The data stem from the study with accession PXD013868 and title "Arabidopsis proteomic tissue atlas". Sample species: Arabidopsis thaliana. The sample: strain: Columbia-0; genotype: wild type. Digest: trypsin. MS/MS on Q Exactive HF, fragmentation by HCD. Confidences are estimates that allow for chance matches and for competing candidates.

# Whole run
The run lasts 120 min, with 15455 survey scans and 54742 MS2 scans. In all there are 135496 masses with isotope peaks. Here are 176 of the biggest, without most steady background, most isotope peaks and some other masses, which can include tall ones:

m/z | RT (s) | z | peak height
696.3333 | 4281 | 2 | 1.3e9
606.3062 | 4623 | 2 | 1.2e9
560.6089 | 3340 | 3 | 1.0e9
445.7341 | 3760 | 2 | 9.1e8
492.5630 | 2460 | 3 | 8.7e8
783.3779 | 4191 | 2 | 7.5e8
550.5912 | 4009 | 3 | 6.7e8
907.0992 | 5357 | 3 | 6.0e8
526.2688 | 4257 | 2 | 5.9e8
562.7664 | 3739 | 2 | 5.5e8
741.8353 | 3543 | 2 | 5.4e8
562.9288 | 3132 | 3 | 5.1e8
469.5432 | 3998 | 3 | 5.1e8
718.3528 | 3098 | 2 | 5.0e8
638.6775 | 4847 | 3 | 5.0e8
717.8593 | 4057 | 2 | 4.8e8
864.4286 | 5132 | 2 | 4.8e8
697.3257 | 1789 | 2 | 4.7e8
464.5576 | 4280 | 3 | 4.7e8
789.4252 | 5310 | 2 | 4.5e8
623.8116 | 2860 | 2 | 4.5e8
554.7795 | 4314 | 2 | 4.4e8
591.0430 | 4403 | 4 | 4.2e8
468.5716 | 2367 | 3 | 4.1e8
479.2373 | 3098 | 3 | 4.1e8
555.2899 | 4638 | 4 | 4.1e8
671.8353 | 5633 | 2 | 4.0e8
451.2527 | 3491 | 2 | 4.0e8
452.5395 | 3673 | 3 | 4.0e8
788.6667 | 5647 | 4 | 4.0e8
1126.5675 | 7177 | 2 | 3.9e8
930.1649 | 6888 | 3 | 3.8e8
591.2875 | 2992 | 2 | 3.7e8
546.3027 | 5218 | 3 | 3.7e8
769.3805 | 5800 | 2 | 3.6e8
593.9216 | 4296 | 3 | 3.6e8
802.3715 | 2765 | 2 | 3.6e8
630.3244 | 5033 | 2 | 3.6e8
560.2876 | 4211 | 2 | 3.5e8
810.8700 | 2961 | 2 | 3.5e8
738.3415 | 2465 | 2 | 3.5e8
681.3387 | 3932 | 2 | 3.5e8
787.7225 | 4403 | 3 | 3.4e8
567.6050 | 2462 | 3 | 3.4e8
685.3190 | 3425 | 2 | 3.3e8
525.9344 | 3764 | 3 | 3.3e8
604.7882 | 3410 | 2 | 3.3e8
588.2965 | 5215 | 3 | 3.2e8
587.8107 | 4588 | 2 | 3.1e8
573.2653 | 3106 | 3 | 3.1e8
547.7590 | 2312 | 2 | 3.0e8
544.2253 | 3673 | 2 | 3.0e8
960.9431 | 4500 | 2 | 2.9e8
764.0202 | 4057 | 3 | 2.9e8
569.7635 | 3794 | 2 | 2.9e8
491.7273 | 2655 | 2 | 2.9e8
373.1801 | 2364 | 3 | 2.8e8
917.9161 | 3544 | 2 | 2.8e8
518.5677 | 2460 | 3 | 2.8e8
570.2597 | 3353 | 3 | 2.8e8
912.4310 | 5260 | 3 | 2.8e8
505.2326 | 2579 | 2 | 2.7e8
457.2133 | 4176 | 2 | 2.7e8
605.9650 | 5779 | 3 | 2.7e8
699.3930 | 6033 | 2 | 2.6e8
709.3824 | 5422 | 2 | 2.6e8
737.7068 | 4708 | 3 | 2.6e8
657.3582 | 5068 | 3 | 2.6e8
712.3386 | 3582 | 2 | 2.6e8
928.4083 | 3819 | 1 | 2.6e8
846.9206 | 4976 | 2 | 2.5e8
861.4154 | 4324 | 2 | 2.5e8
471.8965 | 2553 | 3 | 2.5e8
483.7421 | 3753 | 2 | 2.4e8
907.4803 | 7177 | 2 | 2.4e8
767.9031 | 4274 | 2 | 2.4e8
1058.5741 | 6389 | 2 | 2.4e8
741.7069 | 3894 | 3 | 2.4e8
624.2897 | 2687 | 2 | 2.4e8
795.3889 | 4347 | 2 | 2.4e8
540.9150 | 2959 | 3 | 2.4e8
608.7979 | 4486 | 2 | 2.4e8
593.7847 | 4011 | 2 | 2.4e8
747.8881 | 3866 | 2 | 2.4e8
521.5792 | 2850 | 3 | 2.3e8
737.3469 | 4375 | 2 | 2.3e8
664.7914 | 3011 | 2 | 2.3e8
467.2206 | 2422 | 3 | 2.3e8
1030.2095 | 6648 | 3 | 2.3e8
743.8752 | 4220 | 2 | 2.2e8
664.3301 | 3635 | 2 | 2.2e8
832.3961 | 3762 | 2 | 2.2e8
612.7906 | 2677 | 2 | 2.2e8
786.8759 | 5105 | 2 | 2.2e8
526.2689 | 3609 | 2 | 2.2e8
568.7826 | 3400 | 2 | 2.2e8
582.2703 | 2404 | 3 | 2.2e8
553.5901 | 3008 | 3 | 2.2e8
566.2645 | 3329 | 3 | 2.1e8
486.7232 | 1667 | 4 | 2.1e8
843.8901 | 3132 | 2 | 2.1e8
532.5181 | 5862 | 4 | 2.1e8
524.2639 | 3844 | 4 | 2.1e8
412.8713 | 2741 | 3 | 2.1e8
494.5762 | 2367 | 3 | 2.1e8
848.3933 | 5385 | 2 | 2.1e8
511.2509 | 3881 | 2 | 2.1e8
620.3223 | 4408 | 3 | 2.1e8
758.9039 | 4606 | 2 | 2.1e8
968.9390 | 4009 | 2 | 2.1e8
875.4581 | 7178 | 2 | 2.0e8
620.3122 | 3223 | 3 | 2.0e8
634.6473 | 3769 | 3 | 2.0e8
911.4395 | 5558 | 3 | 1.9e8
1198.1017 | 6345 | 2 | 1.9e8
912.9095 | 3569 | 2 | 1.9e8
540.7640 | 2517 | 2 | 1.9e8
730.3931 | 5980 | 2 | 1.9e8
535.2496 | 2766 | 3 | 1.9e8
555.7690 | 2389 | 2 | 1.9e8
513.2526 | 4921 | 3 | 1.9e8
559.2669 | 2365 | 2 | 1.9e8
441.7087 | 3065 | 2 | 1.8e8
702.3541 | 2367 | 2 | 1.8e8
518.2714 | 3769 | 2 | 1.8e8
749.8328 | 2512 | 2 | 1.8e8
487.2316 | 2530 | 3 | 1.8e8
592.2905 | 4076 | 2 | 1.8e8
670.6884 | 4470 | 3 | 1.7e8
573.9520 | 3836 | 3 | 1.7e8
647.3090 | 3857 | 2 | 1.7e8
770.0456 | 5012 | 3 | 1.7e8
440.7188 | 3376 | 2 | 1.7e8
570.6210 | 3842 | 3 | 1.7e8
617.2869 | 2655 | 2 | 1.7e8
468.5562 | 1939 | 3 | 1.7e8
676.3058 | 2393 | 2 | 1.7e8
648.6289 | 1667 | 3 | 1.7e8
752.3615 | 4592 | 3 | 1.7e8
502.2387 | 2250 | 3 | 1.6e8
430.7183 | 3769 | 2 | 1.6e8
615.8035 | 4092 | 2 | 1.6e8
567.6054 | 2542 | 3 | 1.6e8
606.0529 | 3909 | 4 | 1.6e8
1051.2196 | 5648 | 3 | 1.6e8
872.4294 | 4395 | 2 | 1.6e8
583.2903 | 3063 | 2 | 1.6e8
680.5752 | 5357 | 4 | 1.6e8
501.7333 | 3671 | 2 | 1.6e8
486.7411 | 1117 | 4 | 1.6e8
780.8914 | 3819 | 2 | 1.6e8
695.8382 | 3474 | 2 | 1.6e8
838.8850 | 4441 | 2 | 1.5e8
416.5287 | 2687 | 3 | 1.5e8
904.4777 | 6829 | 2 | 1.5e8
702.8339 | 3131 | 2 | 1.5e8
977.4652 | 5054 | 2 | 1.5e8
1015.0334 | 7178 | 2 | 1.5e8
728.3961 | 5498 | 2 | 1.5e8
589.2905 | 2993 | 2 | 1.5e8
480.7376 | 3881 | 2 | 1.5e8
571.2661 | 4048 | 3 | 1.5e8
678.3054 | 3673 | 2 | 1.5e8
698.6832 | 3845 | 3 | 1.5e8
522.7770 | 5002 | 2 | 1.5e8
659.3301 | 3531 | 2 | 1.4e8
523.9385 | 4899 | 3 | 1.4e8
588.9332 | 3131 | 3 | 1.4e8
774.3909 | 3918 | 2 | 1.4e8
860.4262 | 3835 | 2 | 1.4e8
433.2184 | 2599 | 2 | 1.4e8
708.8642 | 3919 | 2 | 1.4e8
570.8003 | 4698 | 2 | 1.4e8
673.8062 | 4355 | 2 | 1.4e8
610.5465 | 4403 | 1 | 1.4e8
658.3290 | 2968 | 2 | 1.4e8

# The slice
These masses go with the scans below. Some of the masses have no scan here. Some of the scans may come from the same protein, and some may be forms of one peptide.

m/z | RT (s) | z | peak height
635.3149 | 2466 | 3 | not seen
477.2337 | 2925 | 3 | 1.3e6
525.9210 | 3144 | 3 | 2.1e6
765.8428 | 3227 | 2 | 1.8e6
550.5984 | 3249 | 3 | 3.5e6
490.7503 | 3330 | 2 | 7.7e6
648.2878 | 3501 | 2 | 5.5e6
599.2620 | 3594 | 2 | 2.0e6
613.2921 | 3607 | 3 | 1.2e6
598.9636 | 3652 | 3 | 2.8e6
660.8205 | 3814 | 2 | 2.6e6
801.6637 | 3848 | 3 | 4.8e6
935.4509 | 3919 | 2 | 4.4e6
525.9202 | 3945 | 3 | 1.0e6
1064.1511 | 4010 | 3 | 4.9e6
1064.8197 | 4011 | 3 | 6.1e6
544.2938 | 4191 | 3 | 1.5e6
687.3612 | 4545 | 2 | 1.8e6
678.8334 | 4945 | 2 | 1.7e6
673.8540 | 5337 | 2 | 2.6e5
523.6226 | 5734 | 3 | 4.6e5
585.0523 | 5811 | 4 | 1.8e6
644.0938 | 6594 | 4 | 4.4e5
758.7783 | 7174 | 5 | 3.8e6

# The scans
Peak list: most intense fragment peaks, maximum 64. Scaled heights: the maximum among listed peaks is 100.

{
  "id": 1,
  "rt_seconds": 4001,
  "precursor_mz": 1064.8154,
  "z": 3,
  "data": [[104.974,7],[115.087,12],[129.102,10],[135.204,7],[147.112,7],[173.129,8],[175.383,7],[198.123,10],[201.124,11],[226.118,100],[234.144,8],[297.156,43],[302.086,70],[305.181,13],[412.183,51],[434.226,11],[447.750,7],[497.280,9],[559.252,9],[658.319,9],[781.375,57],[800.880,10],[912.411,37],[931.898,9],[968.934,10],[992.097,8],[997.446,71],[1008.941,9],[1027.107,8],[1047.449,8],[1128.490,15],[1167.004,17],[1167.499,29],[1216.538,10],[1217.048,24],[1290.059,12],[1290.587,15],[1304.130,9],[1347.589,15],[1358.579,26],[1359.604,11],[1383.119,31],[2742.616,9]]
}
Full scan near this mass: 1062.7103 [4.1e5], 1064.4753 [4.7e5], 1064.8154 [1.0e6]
Matched peaks: 129.102: y1-H2O, 147.112: y1, 173.129: a2, 201.124: b2, 234.144: y2, 297.156: int PQA, 305.181: y3, 412.183: int PQAD, 434.226: y4, 497.280: b5, 559.252: int PQADF, 658.319: int PQADFV, 781.375: y7, 912.411: y8, 997.446: y27(3+), 1008.941: y18(2+), 1128.490: y10, 1167.004: y21(2+), 1167.499: y21(2+) M+1, 1216.538: y22(2+), 1217.048: y22(2+) M+1, 1290.059: y23(2+), 1347.589: y24(2+), 1358.579: y12, 1383.119: y25(2+)
Candidate: ISPQADFVNSDSTVENKTETDMPSYEASK with an M+2 precursor [0.95]

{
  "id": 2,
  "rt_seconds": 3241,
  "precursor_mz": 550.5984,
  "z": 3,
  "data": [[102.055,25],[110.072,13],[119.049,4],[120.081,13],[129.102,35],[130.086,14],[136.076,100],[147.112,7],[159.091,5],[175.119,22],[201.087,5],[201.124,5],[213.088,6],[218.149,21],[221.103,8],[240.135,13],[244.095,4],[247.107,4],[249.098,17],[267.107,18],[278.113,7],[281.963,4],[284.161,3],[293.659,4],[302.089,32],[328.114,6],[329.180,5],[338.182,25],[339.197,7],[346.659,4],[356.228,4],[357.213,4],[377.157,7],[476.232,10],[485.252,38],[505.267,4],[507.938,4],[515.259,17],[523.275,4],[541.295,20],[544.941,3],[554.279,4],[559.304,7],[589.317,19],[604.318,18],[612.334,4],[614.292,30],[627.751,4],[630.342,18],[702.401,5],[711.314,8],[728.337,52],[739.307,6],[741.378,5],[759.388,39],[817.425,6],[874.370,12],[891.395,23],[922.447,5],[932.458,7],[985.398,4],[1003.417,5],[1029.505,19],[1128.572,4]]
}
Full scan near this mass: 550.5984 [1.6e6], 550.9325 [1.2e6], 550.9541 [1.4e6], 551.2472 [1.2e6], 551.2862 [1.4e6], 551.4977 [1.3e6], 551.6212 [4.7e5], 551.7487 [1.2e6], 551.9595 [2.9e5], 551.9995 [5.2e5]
Matched peaks: 102.055: imm. E, 120.081: imm. F, 136.076: imm. Y, 175.119: y1, 201.087: int AE, 201.124: int VT, 240.135: b2-H2O, 244.095: int NE, 278.113: int YN, 338.182: y2, 339.197: b3-H2O, 357.213: b3, 485.252: y3, 541.295: b5-H2O, 559.304: b5, 612.334: b6-H2O, 614.292: y4, 630.342: b6, 711.314: y5-NH3, 728.337: y5, 741.378: b7-H2O, 759.388: b7, 874.370: y6-NH3, 891.395: y6, 922.447: b8, 1003.417: y7-NH3
Candidate: KEVTTAEYNEFYR [0.99]

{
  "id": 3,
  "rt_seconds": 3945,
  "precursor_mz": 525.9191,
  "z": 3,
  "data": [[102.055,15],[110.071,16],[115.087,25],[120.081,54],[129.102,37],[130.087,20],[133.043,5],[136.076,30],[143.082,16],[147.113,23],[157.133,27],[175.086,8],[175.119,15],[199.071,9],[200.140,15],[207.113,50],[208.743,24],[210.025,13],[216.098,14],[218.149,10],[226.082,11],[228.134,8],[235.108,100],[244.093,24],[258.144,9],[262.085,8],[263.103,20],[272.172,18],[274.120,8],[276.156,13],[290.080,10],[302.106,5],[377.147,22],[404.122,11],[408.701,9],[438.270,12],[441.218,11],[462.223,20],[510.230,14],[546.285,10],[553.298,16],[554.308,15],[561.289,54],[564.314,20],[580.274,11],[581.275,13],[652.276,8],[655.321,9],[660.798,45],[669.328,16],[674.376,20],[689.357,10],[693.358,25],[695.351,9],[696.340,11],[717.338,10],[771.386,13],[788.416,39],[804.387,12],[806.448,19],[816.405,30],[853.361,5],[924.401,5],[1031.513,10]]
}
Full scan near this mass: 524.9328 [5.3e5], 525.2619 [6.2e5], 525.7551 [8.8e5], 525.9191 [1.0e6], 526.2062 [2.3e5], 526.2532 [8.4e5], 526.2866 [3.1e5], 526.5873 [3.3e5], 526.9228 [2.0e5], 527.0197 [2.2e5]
Matched peaks: 102.055: imm. E, 110.071: imm. H, 115.087: a2, 129.102: y1-H2O, 130.087: y1-NH3, 133.043: imm. C(cam), 136.076: imm. Y, 143.082: b2, 147.113: y1, 258.144: y2-H2O, 276.156: y2, 404.122: int C(+57.02)EN, 660.798: y10(2+), 689.357: y5, 717.338: y11(2+), 804.387: y6, 1031.513: y8
Candidate: AAIC(+57.02)ENIN(+0.98)HYIEK [0.95]

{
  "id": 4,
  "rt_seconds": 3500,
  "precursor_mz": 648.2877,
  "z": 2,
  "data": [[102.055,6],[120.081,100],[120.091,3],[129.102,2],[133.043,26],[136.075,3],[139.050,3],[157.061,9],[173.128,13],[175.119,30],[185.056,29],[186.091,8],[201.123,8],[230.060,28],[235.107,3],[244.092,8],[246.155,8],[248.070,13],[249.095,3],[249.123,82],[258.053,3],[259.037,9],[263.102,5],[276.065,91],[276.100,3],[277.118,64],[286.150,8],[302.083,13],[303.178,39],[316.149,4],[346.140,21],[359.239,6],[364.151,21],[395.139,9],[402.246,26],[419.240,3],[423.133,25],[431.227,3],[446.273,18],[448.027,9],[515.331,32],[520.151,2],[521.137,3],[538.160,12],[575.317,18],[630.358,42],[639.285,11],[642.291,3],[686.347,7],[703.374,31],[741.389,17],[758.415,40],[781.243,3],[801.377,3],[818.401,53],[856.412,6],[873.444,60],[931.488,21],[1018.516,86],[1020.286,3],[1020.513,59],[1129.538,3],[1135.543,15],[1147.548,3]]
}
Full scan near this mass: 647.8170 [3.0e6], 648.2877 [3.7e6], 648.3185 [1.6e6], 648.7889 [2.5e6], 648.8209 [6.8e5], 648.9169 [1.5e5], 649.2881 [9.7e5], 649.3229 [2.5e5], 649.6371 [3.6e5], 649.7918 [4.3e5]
Matched peaks: 120.081: imm. F, 133.043: a1, 175.119: y1, 235.107: int DF-CO, 244.092: int DQ, 248.070: a2, 258.053: b2-H2O, 263.102: int DF, 276.065: b2, 286.150: y2-NH3, 303.178: y2, 395.139: a3, 402.246: y3, 423.133: b3, 515.331: y4, 520.151: b4-H2O, 538.160: b4, 630.358: y5, 639.285: prec-H2O(2+), 741.389: y6-NH3, 758.415: y6, 781.243: b6, 856.412: y7-NH3, 873.444: y7, 1020.513: y8, 1135.543: y9
Candidate: C(+57.02)DFDQDLVQR [0.99]
Likely interfering peptide: FESLDQESLAR (2+), giving 246.155: y2, 277.118: b2, 359.239: y3, 364.151: b3, 446.273: y4, 575.317: y5, 703.374: y6, 818.401: y7, 931.488: y8, 1018.516: y9

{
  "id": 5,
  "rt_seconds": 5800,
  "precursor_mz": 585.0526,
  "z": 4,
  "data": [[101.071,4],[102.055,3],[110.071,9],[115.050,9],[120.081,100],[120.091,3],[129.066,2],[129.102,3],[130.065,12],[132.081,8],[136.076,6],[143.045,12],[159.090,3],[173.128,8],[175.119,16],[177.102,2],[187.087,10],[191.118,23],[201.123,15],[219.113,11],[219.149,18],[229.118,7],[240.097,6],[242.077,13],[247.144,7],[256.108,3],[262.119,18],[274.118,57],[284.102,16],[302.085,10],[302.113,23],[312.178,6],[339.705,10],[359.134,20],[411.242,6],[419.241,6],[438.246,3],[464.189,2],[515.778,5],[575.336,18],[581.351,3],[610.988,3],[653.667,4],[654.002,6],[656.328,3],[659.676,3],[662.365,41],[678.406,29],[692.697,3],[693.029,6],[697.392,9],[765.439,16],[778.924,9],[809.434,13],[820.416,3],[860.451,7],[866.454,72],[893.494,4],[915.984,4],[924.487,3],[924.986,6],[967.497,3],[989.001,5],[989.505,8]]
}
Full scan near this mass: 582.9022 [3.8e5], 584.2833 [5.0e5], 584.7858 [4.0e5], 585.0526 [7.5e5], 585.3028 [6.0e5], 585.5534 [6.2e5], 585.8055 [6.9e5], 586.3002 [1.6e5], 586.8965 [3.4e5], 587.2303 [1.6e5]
Matched peaks: 101.071: imm. Q, 102.055: imm. E, 110.071: imm. H, 115.050: b1, 120.081: imm. F, 136.076: imm. Y, 175.119: y1, 262.119: b2, 312.178: y2, 339.705: y6(2+), 411.242: y3, 438.246: y8-H2O(2+), 464.189: int YYH, 515.778: y9(2+), 581.351: y5, 659.676: y16(3+), 678.406: y6, 692.697: y17(3+), 693.029: y17(3+) M+1, 697.392: y12(2+), 765.439: y7, 778.924: y13(2+), 860.451: y14(2+), 893.494: y8, 915.984: y15-NH3(2+), 924.487: y15(2+), 924.986: y15(2+) M+1, 989.001: y16(2+), 989.505: y16(2+) M+1
Candidate: (+43.01)-AFVEQYYHILHQSPGLVHR [0.75]

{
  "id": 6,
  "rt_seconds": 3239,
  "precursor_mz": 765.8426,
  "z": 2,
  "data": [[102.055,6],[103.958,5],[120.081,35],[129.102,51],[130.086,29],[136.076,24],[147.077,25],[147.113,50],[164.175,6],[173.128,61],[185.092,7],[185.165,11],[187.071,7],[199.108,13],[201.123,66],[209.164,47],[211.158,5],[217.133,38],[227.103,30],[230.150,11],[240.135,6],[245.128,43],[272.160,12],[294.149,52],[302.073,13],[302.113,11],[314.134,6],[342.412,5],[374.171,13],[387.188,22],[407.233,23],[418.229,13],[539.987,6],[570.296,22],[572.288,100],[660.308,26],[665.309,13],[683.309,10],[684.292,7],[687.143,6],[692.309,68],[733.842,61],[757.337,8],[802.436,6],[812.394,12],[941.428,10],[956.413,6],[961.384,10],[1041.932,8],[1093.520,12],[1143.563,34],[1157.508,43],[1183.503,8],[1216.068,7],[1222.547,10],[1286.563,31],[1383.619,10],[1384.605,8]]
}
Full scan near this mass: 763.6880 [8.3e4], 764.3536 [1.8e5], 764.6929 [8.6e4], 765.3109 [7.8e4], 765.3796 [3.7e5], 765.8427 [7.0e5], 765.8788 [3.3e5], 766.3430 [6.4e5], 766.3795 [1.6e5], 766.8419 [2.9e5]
Matched peaks: 102.055: imm. E, 120.081: imm. F, 129.102: y1-H2O, 130.086: y1-NH3, 136.076: imm. Y, 147.113: y1, 199.108: int PE-CO, 217.133: a2, 227.103: int PE, 230.150: y2-CH4SO, 245.128: b2, 294.149: y2, 314.134: int PES, 374.171: b3, 407.233: y3, 570.296: y4, 660.308: y11-CH4SO(2+), 683.309: y11-H2O(2+), 692.309: y11(2+), 733.842: prec-CH4SO(2+), 757.337: prec-NH3(2+), 812.394: y6, 941.428: y7, 961.384: b8, 1093.520: y9-CH4SO, 1157.508: y9, 1286.563: y10, 1383.619: y11
Candidate: FPESEENQYLM(+15.99)K [0.99]

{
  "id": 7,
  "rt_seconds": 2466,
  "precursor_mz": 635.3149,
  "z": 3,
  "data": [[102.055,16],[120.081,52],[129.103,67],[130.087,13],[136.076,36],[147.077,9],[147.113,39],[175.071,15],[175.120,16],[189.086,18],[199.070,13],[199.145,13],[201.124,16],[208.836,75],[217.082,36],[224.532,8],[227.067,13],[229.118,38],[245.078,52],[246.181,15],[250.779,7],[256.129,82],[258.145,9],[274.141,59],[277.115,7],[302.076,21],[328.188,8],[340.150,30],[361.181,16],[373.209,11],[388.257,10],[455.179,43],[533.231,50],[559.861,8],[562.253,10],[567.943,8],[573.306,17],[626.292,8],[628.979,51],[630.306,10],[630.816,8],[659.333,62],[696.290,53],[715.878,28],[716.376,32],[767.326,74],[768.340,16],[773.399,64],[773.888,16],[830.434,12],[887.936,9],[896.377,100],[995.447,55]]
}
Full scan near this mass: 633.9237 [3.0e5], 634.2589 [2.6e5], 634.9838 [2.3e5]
Matched peaks: 102.055: a1, 129.103: y1-H2O, 130.087: y1-NH3, 147.113: y1, 217.082: a2, 227.067: b2-H2O, 245.078: b2, 246.181: y2, 340.150: b3-H2O, 388.257: y4, 455.179: b4-H2O, 573.306: y10(2+), 628.979: prec-H2O(3+), 630.816: y11(2+), 659.333: y12(2+), 715.878: y13(2+), 716.376: y13(2+) M+1, 773.399: y14(2+)
Candidate: EDLDLGDKNEEKEAAVK with an M+1 precursor [0.99]

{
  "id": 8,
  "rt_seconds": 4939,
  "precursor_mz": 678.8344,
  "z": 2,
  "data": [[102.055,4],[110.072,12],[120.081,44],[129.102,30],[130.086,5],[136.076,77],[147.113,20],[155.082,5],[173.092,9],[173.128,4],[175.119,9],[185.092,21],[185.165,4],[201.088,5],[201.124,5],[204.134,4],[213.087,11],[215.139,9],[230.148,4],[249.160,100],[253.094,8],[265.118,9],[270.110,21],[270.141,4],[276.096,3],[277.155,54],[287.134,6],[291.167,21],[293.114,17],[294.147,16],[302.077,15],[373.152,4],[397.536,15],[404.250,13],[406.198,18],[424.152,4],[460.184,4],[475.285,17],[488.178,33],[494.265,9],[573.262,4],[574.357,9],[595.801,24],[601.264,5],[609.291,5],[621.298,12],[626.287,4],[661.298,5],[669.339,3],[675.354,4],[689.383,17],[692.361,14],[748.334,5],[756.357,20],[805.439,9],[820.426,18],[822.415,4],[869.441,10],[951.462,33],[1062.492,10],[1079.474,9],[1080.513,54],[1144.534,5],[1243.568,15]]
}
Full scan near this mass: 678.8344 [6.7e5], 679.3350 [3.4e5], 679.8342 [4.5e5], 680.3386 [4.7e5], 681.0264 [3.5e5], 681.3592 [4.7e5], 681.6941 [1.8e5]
Matched peaks: 102.055: imm. E, 129.102: y1-H2O, 130.086: y1-NH3, 136.076: imm. Y, 147.113: y1, 173.128: int LS-CO, 201.124: int LS, 204.134: y2, 249.160: a2, 265.118: int YE-CO, 277.155: b2, 291.167: y3, 293.114: int YE, 404.250: y4, 406.198: b3, 424.152: int YEM, 475.285: y5, 574.357: y6, 689.383: y7, 820.426: y8, 951.462: y9, 1062.492: y10-H2O, 1080.513: y10, 1243.568: y11
Candidate: IYEMMDVALSGK [0.90]

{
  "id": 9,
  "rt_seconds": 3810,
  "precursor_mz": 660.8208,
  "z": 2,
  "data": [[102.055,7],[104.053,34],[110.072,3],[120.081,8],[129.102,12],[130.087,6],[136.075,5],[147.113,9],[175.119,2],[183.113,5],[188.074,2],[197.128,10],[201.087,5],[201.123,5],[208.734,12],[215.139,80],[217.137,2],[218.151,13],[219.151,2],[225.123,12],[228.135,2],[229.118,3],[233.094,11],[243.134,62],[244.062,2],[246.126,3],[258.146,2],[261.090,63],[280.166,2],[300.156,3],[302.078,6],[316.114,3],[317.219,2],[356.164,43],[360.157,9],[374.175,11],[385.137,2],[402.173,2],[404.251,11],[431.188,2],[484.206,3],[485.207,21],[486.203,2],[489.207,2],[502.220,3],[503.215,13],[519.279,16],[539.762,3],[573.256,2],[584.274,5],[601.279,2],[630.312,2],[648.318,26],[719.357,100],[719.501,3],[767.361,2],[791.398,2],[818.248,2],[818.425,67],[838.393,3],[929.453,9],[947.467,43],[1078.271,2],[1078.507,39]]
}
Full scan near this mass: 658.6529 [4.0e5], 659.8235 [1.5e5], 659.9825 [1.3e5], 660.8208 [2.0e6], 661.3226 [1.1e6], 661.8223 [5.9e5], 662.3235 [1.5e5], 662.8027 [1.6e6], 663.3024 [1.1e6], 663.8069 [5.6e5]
Matched peaks: 102.055: a1, 104.053: imm. M, 129.102: y1-H2O, 130.087: y1-NH3, 147.113: y1, 201.087: int AE, 201.123: y2-NH3, 215.139: a2, 218.151: y2, 225.123: b2-H2O, 229.118: int EV, 233.094: int ME-CO, 243.134: b2, 258.146: int SVA, 261.090: int ME, 300.156: int EVA, 316.114: int AED, 317.219: y3, 356.164: b3-H2O, 360.157: int MEV, 374.175: b3, 404.251: y4, 485.207: b4-H2O, 503.215: b4, 519.279: y5, 539.762: y10(2+), 584.274: b5-H2O, 630.312: y6-H2O, 648.318: y6, 719.357: y7, 818.425: y8, 929.453: y9-H2O, 947.467: y9, 1078.507: y10
Candidate: ELMEVAEDSVAK [0.99]

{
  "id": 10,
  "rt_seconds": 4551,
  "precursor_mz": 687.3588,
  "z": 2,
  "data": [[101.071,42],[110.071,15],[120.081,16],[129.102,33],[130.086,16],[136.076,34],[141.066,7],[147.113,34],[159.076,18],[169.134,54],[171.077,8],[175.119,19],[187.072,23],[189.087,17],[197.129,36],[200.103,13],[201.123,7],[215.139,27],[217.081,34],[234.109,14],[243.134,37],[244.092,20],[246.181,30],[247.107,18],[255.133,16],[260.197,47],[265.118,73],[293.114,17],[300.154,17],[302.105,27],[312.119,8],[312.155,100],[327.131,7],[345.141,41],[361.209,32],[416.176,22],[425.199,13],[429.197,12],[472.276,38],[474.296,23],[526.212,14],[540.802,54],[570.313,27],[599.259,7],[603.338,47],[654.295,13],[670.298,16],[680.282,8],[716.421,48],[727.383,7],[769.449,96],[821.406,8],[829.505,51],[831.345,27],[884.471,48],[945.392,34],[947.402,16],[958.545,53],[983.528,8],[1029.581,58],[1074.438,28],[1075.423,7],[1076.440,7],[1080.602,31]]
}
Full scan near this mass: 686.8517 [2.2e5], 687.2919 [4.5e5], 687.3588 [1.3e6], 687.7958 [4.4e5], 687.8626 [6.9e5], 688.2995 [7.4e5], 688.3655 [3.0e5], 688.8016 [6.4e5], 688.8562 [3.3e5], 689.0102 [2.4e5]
Matched peaks: 101.071: imm. Q, 129.102: y1-H2O, 130.086: y1-NH3, 147.113: y1, 189.087: a2, 217.081: b2, 246.181: y2, 327.131: b3-H2O, 345.141: b3, 361.209: y3, 416.176: b4, 474.296: y4, 570.313: y10-H2O(2+), 603.338: y5, 716.421: y6, 829.505: y7, 958.545: y8, 1029.581: y9
Candidate: TDQAELIEIDVK [0.99]

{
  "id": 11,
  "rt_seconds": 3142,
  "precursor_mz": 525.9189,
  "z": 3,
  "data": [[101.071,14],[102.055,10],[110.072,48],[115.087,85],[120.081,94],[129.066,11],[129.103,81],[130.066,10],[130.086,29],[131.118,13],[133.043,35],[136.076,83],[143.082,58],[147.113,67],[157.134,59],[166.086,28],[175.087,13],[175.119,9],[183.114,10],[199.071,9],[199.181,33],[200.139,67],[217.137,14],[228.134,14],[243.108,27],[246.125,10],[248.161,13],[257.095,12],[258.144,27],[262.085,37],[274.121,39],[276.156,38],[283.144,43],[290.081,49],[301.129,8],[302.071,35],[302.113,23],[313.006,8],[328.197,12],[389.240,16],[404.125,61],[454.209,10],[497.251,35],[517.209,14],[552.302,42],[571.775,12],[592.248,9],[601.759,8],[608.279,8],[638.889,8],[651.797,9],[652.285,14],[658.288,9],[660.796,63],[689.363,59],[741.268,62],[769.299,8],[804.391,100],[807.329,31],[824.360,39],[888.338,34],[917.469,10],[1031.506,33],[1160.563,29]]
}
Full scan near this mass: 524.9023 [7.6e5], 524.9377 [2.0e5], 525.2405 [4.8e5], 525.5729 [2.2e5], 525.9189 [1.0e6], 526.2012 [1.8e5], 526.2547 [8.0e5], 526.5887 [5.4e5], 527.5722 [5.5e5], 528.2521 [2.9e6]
The same precursor as scan 3, but 13 min earlier. The peaks in common include that scan's b2, y1, y2, y5, y6, y8 and y10(2+).
Matched peaks: 102.055: imm. E, 110.072: imm. H, 115.087: a2, 129.103: y1-H2O, 130.066: y2-NH3(2+), 130.086: y1-NH3, 133.043: imm. C(cam), 136.076: imm. Y, 143.082: b2, 147.113: y1, 200.139: int NI-CO, 228.134: int NI, 246.125: int IC(+57.02)-CO, 258.144: y2-H2O, 262.085: int C(+57.02)E-CO, 274.121: int IC(+57.02), 276.156: y2, 290.081: int C(+57.02)E, 301.129: int HY, 389.240: y3, 404.125: int C(+57.02)EN, 517.209: int IC(+57.02)EN, 552.302: y4, 571.775: y9-H2O(2+), 651.797: y10-H2O(2+), 652.285: y10-NH3(2+), 660.796: y10(2+), 689.363: y5, 804.391: y6, 917.469: y7, 1031.506: y8, 1160.563: y9
Candidate: AAIC(+57.02)ENIN(+0.98)HYIEK [0.99]

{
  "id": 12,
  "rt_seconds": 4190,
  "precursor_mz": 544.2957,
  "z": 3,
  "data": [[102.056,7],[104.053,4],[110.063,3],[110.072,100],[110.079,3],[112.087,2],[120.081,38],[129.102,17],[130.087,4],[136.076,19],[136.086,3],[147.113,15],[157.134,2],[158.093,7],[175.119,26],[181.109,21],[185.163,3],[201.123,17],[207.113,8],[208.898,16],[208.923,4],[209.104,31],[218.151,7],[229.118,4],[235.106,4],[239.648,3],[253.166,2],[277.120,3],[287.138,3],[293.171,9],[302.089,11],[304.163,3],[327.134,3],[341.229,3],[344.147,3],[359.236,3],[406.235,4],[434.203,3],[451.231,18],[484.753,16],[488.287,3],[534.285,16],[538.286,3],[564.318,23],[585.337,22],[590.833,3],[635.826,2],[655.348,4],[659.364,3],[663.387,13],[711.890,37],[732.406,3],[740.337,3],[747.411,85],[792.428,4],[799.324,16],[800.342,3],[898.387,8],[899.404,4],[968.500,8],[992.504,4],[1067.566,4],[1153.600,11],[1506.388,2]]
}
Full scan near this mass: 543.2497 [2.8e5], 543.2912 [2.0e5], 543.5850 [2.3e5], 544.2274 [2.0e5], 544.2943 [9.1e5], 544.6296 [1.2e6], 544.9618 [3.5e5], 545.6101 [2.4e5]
Matched peaks: 102.056: imm. E, 110.072: imm. H, 112.087: imm. R-NH3, 120.081: imm. F, 136.076: imm. Y, 158.093: y1-NH3, 175.119: y1, 181.109: a2, 201.123: int EV-CO, 209.104: b2, 229.118: int EV, 239.648: b4(2+), 277.120: int FE, 287.138: y2-NH3, 304.163: y2, 341.229: int ALR, 434.203: y3-NH3, 451.231: y3, 484.753: b8(2+), 534.285: b9(2+), 538.286: prec-H2O(3+), 564.318: y4, 590.833: b10(2+), 655.348: y10(2+), 659.364: b6-NH3, 663.387: y5, 711.890: y11(2+), 747.411: y12(2+), 792.428: y6, 968.500: b8, 1067.566: b9, 1153.600: y9
Candidate: HALRPTYEVLFER [0.99]

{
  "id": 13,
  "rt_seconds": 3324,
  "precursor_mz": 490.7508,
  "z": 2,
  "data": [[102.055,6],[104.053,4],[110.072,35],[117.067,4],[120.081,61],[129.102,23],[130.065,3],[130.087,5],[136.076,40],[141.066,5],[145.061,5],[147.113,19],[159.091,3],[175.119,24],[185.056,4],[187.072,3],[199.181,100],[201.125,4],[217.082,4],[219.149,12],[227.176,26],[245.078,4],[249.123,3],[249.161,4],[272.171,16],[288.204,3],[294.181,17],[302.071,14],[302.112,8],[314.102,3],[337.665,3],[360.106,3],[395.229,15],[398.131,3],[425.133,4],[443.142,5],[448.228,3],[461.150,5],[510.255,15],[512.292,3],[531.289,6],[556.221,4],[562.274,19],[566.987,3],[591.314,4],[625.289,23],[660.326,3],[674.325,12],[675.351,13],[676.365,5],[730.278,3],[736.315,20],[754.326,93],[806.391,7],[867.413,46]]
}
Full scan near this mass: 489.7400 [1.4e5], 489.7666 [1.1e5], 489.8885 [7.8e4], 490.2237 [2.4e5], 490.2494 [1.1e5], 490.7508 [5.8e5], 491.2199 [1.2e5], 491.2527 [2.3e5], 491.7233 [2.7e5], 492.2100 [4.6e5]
Matched peaks: 102.055: imm. E, 120.081: imm. F, 129.102: y1-H2O, 130.087: y1-NH3, 147.113: y1, 199.181: a2, 217.082: int DT, 227.176: b2, 245.078: int ED, 249.123: int TF, 294.181: y2, 360.106: int EDD, 395.229: y3, 461.150: int EDDT, 510.255: y4, 625.289: y5, 736.315: y6-H2O, 754.326: y6, 867.413: y7
Candidate: LLEDDTFK [0.99]

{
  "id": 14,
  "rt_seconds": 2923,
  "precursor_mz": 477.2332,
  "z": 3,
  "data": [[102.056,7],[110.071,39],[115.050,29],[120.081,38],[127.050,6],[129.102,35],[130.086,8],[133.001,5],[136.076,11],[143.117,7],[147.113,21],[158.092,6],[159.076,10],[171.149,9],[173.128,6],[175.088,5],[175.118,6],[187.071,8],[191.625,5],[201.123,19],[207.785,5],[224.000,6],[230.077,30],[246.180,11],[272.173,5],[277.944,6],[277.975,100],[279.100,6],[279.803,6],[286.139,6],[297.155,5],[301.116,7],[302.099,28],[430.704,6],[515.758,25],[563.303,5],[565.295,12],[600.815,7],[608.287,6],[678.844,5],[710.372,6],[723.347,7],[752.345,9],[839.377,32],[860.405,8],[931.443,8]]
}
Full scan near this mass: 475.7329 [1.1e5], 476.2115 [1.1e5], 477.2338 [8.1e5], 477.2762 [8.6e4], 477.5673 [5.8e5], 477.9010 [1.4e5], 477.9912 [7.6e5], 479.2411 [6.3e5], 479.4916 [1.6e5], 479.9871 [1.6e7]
Matched peaks: 102.056: imm. E, 110.071: imm. H, 115.050: b2, 120.081: imm. F, 129.102: y1-H2O, 130.086: y1-NH3, 136.076: imm. Y, 147.113: y1, 159.076: int DA-CO, 187.071: int DA, 230.077: b3, 286.139: int DAV, 301.116: b4, 430.704: y6(2+), 515.758: y8(2+), 565.295: y9(2+), 600.815: y10(2+), 723.347: y5, 860.405: y6, 931.443: y7
Candidate: GGDAVVAHFEYHK [0.99]

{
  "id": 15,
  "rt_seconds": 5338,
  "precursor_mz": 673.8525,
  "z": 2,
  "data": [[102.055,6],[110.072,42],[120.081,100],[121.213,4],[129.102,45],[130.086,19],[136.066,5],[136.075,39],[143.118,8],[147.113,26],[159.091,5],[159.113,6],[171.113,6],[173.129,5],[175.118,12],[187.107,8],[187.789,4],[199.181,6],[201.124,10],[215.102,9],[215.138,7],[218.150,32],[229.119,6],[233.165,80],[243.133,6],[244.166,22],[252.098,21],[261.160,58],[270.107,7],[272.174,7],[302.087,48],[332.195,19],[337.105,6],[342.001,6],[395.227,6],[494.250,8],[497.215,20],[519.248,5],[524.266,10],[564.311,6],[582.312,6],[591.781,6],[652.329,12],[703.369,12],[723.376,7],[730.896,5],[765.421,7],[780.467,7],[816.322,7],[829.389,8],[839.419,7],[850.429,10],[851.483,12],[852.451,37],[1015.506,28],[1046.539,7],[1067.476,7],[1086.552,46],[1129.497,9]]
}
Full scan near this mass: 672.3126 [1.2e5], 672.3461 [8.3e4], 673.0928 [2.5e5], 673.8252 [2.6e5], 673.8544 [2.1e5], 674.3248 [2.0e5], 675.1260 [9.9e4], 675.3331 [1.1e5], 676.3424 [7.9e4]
Matched peaks: 102.055: imm. E, 120.081: imm. F, 129.102: y1-H2O, 130.086: y1-NH3, 136.075: imm. Y, 147.113: y1, 173.129: int SI-CO, 201.124: int SI, 233.165: a2, 261.160: b2, 332.195: b3, 395.227: y3, 524.266: y4, 652.329: y5, 765.421: y6, 852.451: y7, 1015.506: y8, 1086.552: y9
Candidate: LFAYSIQEFTK [0.99]

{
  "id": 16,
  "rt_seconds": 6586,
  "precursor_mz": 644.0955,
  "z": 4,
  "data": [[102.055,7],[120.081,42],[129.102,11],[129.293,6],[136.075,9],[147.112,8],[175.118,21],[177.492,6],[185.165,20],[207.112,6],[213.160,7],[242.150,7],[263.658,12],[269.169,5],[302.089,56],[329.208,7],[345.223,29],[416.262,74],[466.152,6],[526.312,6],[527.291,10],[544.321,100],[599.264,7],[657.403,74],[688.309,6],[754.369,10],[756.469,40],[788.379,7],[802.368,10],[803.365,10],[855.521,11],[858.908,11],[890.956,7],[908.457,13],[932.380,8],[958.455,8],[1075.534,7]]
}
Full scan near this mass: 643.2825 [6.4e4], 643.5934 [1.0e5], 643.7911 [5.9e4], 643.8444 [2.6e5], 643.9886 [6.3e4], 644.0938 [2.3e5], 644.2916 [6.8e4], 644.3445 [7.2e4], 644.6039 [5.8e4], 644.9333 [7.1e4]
Matched peaks: 102.055: a1, 175.118: y1, 185.165: int VI-CO, 213.160: int VI, 242.150: int IQ, 329.208: y6(2+), 345.223: y3, 416.262: y4, 527.291: y5-NH3, 544.321: y5, 657.403: y6, 688.309: b6, 756.469: y7, 802.368: b14(2+), 858.908: b15(2+), 932.380: b8
Candidate: ESDEKVDEKLDESVIVVIQAAVR with an M+2 precursor [0.90]

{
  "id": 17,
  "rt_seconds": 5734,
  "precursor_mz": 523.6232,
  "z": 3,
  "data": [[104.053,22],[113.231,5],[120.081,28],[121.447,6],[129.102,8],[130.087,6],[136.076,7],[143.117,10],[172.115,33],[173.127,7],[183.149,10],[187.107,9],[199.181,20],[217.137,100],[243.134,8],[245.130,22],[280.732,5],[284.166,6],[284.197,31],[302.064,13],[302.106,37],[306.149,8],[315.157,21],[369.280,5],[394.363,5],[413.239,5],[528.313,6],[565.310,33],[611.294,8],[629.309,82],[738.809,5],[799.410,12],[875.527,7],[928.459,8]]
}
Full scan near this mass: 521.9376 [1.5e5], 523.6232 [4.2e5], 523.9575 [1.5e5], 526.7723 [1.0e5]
Matched peaks: 104.053: imm. M, 129.102: y1-H2O, 130.087: y1-NH3, 217.137: a2, 243.134: int LE, 245.130: b2, 284.166: y2, 284.197: int ILG, 306.149: y5-H2O(2+), 315.157: y5(2+), 413.239: int GLLE, 528.313: b5, 565.310: y5-CH4SO, 611.294: y5-H2O, 629.309: y5, 799.410: y7, 928.459: y8
Candidate: MILGLLEGIPTM(+15.99)HK [0.90]

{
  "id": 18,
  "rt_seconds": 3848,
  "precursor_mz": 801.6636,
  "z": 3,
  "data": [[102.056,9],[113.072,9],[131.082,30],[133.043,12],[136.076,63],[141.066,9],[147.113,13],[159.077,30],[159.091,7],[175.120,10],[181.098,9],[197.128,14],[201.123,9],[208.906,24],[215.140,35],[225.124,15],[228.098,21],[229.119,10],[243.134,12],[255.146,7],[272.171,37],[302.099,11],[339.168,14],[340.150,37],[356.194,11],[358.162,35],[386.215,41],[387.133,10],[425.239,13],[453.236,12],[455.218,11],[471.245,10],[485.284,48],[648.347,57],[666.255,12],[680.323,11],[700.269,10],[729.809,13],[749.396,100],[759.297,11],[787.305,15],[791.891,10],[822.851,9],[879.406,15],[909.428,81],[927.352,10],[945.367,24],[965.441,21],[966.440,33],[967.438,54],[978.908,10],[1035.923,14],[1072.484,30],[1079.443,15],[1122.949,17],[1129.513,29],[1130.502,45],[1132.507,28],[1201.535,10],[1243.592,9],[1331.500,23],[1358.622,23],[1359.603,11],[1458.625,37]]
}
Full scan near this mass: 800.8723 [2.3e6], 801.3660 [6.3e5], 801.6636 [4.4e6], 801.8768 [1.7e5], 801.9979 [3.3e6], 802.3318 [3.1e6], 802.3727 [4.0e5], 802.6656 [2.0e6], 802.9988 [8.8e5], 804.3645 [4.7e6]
Matched peaks: 102.056: imm. E, 131.082: a2, 133.043: imm. C(cam), 136.076: imm. Y, 141.066: b2-H2O, 159.077: b2, 159.091: imm. W, 175.120: y1, 228.098: b3-H2O, 255.146: y2-NH3, 272.171: y2, 386.215: y3, 387.133: int PC(+57.02)E, 455.218: y7(2+), 485.284: y4, 648.347: y5, 666.255: b12(2+), 729.809: y11(2+), 749.396: y6, 759.297: b8, 822.851: y12(2+), 909.428: y7, 927.352: b9-H2O, 945.367: b9, 1035.923: y16(2+), 1072.484: y8, 1079.443: y17(2+), 1122.949: y18(2+), 1201.535: y9, 1331.500: b12, 1458.625: y11
Candidate: ASSSDSSHWPC(+57.02)EYC(+57.02)TYVNPR [0.99]

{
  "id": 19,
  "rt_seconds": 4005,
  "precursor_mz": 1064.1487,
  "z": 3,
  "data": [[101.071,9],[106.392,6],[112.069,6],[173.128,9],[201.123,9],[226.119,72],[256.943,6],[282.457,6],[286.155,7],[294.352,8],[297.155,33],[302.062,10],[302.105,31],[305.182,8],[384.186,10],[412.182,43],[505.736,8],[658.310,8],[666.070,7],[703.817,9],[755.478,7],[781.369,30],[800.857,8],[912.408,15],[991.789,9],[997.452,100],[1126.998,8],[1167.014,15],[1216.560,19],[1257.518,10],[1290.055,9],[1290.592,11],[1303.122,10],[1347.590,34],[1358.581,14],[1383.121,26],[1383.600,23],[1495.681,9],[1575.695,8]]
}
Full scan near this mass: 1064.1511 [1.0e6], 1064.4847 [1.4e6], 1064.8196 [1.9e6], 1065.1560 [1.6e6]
Matched peaks: 101.071: imm. Q, 173.128: a2, 201.123: b2, 297.155: int PQA, 305.182: y3, 384.186: int SPQA, 412.182: int PQAD, 781.369: y7, 800.857: y14(2+), 912.408: y8, 997.452: y27(3+), 1167.014: y21(2+), 1216.560: y22(2+), 1257.518: y11, 1290.055: y23(2+), 1347.590: y24(2+), 1358.581: y12, 1383.121: y25(2+), 1495.681: y27(2+)
Candidate: ISPQADFVNSDSTVENKTETDMPSYEASK [0.90]

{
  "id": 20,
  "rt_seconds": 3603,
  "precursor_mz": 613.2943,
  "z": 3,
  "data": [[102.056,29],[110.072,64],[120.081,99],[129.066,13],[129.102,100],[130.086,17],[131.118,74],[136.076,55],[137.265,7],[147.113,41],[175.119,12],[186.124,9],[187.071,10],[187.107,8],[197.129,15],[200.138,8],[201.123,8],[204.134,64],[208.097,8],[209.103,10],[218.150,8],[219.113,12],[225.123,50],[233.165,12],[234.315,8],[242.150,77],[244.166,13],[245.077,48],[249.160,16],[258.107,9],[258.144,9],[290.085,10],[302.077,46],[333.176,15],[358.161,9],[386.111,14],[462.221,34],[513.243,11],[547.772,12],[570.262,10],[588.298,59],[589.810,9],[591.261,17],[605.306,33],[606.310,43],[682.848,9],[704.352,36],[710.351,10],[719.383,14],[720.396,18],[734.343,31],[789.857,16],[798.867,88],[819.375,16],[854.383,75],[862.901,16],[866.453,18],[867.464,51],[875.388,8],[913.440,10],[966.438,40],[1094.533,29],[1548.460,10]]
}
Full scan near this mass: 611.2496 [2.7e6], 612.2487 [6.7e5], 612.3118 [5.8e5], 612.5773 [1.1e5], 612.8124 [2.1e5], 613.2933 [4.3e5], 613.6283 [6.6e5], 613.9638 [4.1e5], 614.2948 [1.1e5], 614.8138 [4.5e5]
Matched peaks: 102.056: imm. E, 120.081: imm. F, 129.102: y1-H2O, 130.086: y1-NH3, 147.113: y1, 186.124: y2-H2O, 187.071: int EG, 187.107: y2-NH3, 204.134: y2, 225.123: b2-NH3, 242.150: b2, 258.107: int QE, 333.176: y3, 358.161: int DIE, 462.221: y4, 547.772: y9(2+), 588.298: y10-H2O(2+), 591.261: y5, 704.352: y6, 734.343: y12(2+), 789.857: y13-H2O(2+), 798.867: y13(2+), 819.375: y7, 854.383: y14-NH3(2+), 862.901: y14(2+), 966.438: y8, 1094.533: y9
Candidate: LQEC(+57.02)NVKFDIEEEGK [0.99]

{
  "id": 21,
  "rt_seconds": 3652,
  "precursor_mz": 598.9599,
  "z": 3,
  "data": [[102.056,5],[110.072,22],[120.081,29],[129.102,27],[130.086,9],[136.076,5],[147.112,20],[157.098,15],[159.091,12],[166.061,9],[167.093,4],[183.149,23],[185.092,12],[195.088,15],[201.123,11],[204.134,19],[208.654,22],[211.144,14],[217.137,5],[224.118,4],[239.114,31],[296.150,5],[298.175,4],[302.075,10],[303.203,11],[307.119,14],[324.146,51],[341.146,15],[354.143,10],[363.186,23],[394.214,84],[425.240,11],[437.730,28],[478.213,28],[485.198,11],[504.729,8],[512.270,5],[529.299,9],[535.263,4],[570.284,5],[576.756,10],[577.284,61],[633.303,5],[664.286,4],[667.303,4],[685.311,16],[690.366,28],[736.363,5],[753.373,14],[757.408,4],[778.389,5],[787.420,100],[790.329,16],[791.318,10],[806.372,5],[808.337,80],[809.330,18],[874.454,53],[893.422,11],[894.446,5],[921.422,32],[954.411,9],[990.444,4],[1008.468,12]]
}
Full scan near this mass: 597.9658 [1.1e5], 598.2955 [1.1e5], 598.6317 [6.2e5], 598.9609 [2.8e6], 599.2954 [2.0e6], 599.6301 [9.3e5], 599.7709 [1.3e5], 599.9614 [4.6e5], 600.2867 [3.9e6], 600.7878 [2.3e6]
Matched peaks: 102.056: imm. E, 110.072: imm. H, 129.102: y1-H2O, 130.086: y1-NH3, 147.112: y1, 157.098: int SP-CO, 159.091: imm. W, 183.149: int PI-CO, 185.092: int SP, 201.123: int IS, 211.144: int PI, 296.150: a2, 298.175: int ISP, 324.146: b2, 341.146: int PAGD, 363.186: y3, 394.214: y7(2+), 425.240: int PIVD, 437.730: y8(2+), 478.213: y4, 485.198: int PAGDSG, 504.729: b10(2+), 512.270: int PIVDS, 577.284: y5, 664.286: b6, 690.366: y6, 736.363: y15(2+), 787.420: y7, 790.329: b8-H2O, 808.337: b8, 874.454: y8, 893.422: a9, 921.422: b9, 990.444: b10-H2O
Candidate: WHPAGDSGISPIVDSEK [0.99]
Likely interfering peptide: THDITFANHDLPEVGK (3+), giving 204.134: y2, 239.114: b2, 303.203: y3, 354.143: b3, 529.299: y5, 757.408: y7

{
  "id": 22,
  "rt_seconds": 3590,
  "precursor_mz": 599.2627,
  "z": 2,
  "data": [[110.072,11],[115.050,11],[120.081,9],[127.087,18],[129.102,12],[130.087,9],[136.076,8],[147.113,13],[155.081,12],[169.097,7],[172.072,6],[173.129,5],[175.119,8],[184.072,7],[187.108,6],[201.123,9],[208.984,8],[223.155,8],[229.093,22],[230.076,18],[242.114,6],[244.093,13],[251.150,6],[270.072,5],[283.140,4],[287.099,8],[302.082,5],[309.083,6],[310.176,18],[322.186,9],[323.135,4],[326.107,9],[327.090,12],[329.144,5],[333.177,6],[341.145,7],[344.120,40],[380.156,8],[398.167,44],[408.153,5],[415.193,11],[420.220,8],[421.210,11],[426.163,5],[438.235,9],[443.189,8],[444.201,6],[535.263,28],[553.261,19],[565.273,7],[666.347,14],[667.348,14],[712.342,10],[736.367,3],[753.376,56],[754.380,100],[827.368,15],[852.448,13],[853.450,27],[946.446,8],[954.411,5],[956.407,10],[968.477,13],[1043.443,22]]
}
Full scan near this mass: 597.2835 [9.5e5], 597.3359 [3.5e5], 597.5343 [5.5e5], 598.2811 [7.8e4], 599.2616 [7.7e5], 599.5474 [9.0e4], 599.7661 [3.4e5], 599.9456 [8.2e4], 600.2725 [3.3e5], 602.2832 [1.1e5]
Matched peaks: 120.081: imm. F, 127.087: a2, 155.081: b2, 175.119: y1, 242.114: b3, 322.186: y2, 565.273: y4, 712.342: y5, 827.368: y6, 956.407: y7, 1043.443: y8
Candidate: GPSEDFNEFR [0.90]

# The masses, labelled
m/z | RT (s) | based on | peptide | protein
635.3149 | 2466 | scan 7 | EDLDLGDKNEEKEAAVK with an M+1 precursor | HSP90-6
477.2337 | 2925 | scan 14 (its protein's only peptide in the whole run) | GGDAVVAHFEYHK | HTD1 (rests on one peptide)
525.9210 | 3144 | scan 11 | AAIC(+57.02)ENIN(+0.98)HYIEK | CAS
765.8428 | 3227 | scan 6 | FPESEENQYLM(+15.99)K | CAS
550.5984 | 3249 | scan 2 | KEVTTAEYNEFYR | HSP90-6
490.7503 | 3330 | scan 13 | LLEDDTFK | IQD32
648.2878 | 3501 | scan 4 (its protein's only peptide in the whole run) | C(+57.02)DFDQDLVQR | OEP21A (rests on one peptide)
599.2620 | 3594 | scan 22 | GPSEDFNEFR | RBR-type E3 ubiquitin transferase (A0A7G2E2L5)
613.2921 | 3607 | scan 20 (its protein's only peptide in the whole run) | LQEC(+57.02)NVKFDIEEEGK | EREX (rests on one peptide)
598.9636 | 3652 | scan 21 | WHPAGDSGISPIVDSEK | CAS
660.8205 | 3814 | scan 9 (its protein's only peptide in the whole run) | ELMEVAEDSVAK | Glycosyl transferase family 1 domain-containing protein (A0A178WH91) (rests on one peptide)
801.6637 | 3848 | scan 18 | ASSSDSSHWPC(+57.02)EYC(+57.02)TYVNPR | RBR-type E3 ubiquitin transferase (A0A7G2E2L5)
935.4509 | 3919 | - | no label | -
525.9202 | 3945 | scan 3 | AAIC(+57.02)ENIN(+0.98)HYIEK | CAS
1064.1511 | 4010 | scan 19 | ISPQADFVNSDSTVENKTETDMPSYEASK | IQD32
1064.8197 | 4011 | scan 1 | ISPQADFVNSDSTVENKTETDMPSYEASK with an M+2 precursor | IQD32
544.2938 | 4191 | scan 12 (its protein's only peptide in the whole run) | HALRPTYEVLFER | At4g04320 (Q66GJ2) (rests on one peptide)
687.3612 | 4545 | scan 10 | TDQAELIEIDVK | IQD32
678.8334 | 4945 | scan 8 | IYEMMDVALSGK | HSP90-6
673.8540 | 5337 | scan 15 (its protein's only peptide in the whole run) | LFAYSIQEFTK | PCN (rests on one peptide)
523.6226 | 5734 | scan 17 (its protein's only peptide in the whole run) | MILGLLEGIPTM(+15.99)HK | PAS1 (rests on one peptide)
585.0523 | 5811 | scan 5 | (+43.01)-AFVEQYYHILHQSPGLVHR (uncertain) | NTF2, if the peptide is right
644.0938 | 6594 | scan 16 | ESDEKVDEKLDESVIVVIQAAVR with an M+2 precursor | IQD32
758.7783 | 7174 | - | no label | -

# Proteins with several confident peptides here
- Scans 1, 10, 13, 16 and 19: 4 peptides of Protein IQ-DOMAIN 32 (IQD32, Q9FXI5). These scans cover residues 204-226, 368-396 and 557-576 of its 794 residues.
- Scans 2, 7 and 8: 3 peptides of Heat shock protein 90-6, mitochondrial (HSP90-6, F4JFN3). These scans cover residues 364-376, 613-629 and 752-763 of its 799 residues.
- Scans 3, 6, 11 and 21: 3 peptides of Exportin-2 (CAS, Q9ZPY7). These scans cover residues 75-91, 277-289 and 568-579 of its 972 residues.
- Scans 18 and 22: 2 peptides of RBR-type E3 ubiquitin transferase (AT9943_LOCUS4682, A0A7G2E2L5). These scans cover residues 1810-1819 and 1873-1892 of its 1904 residues.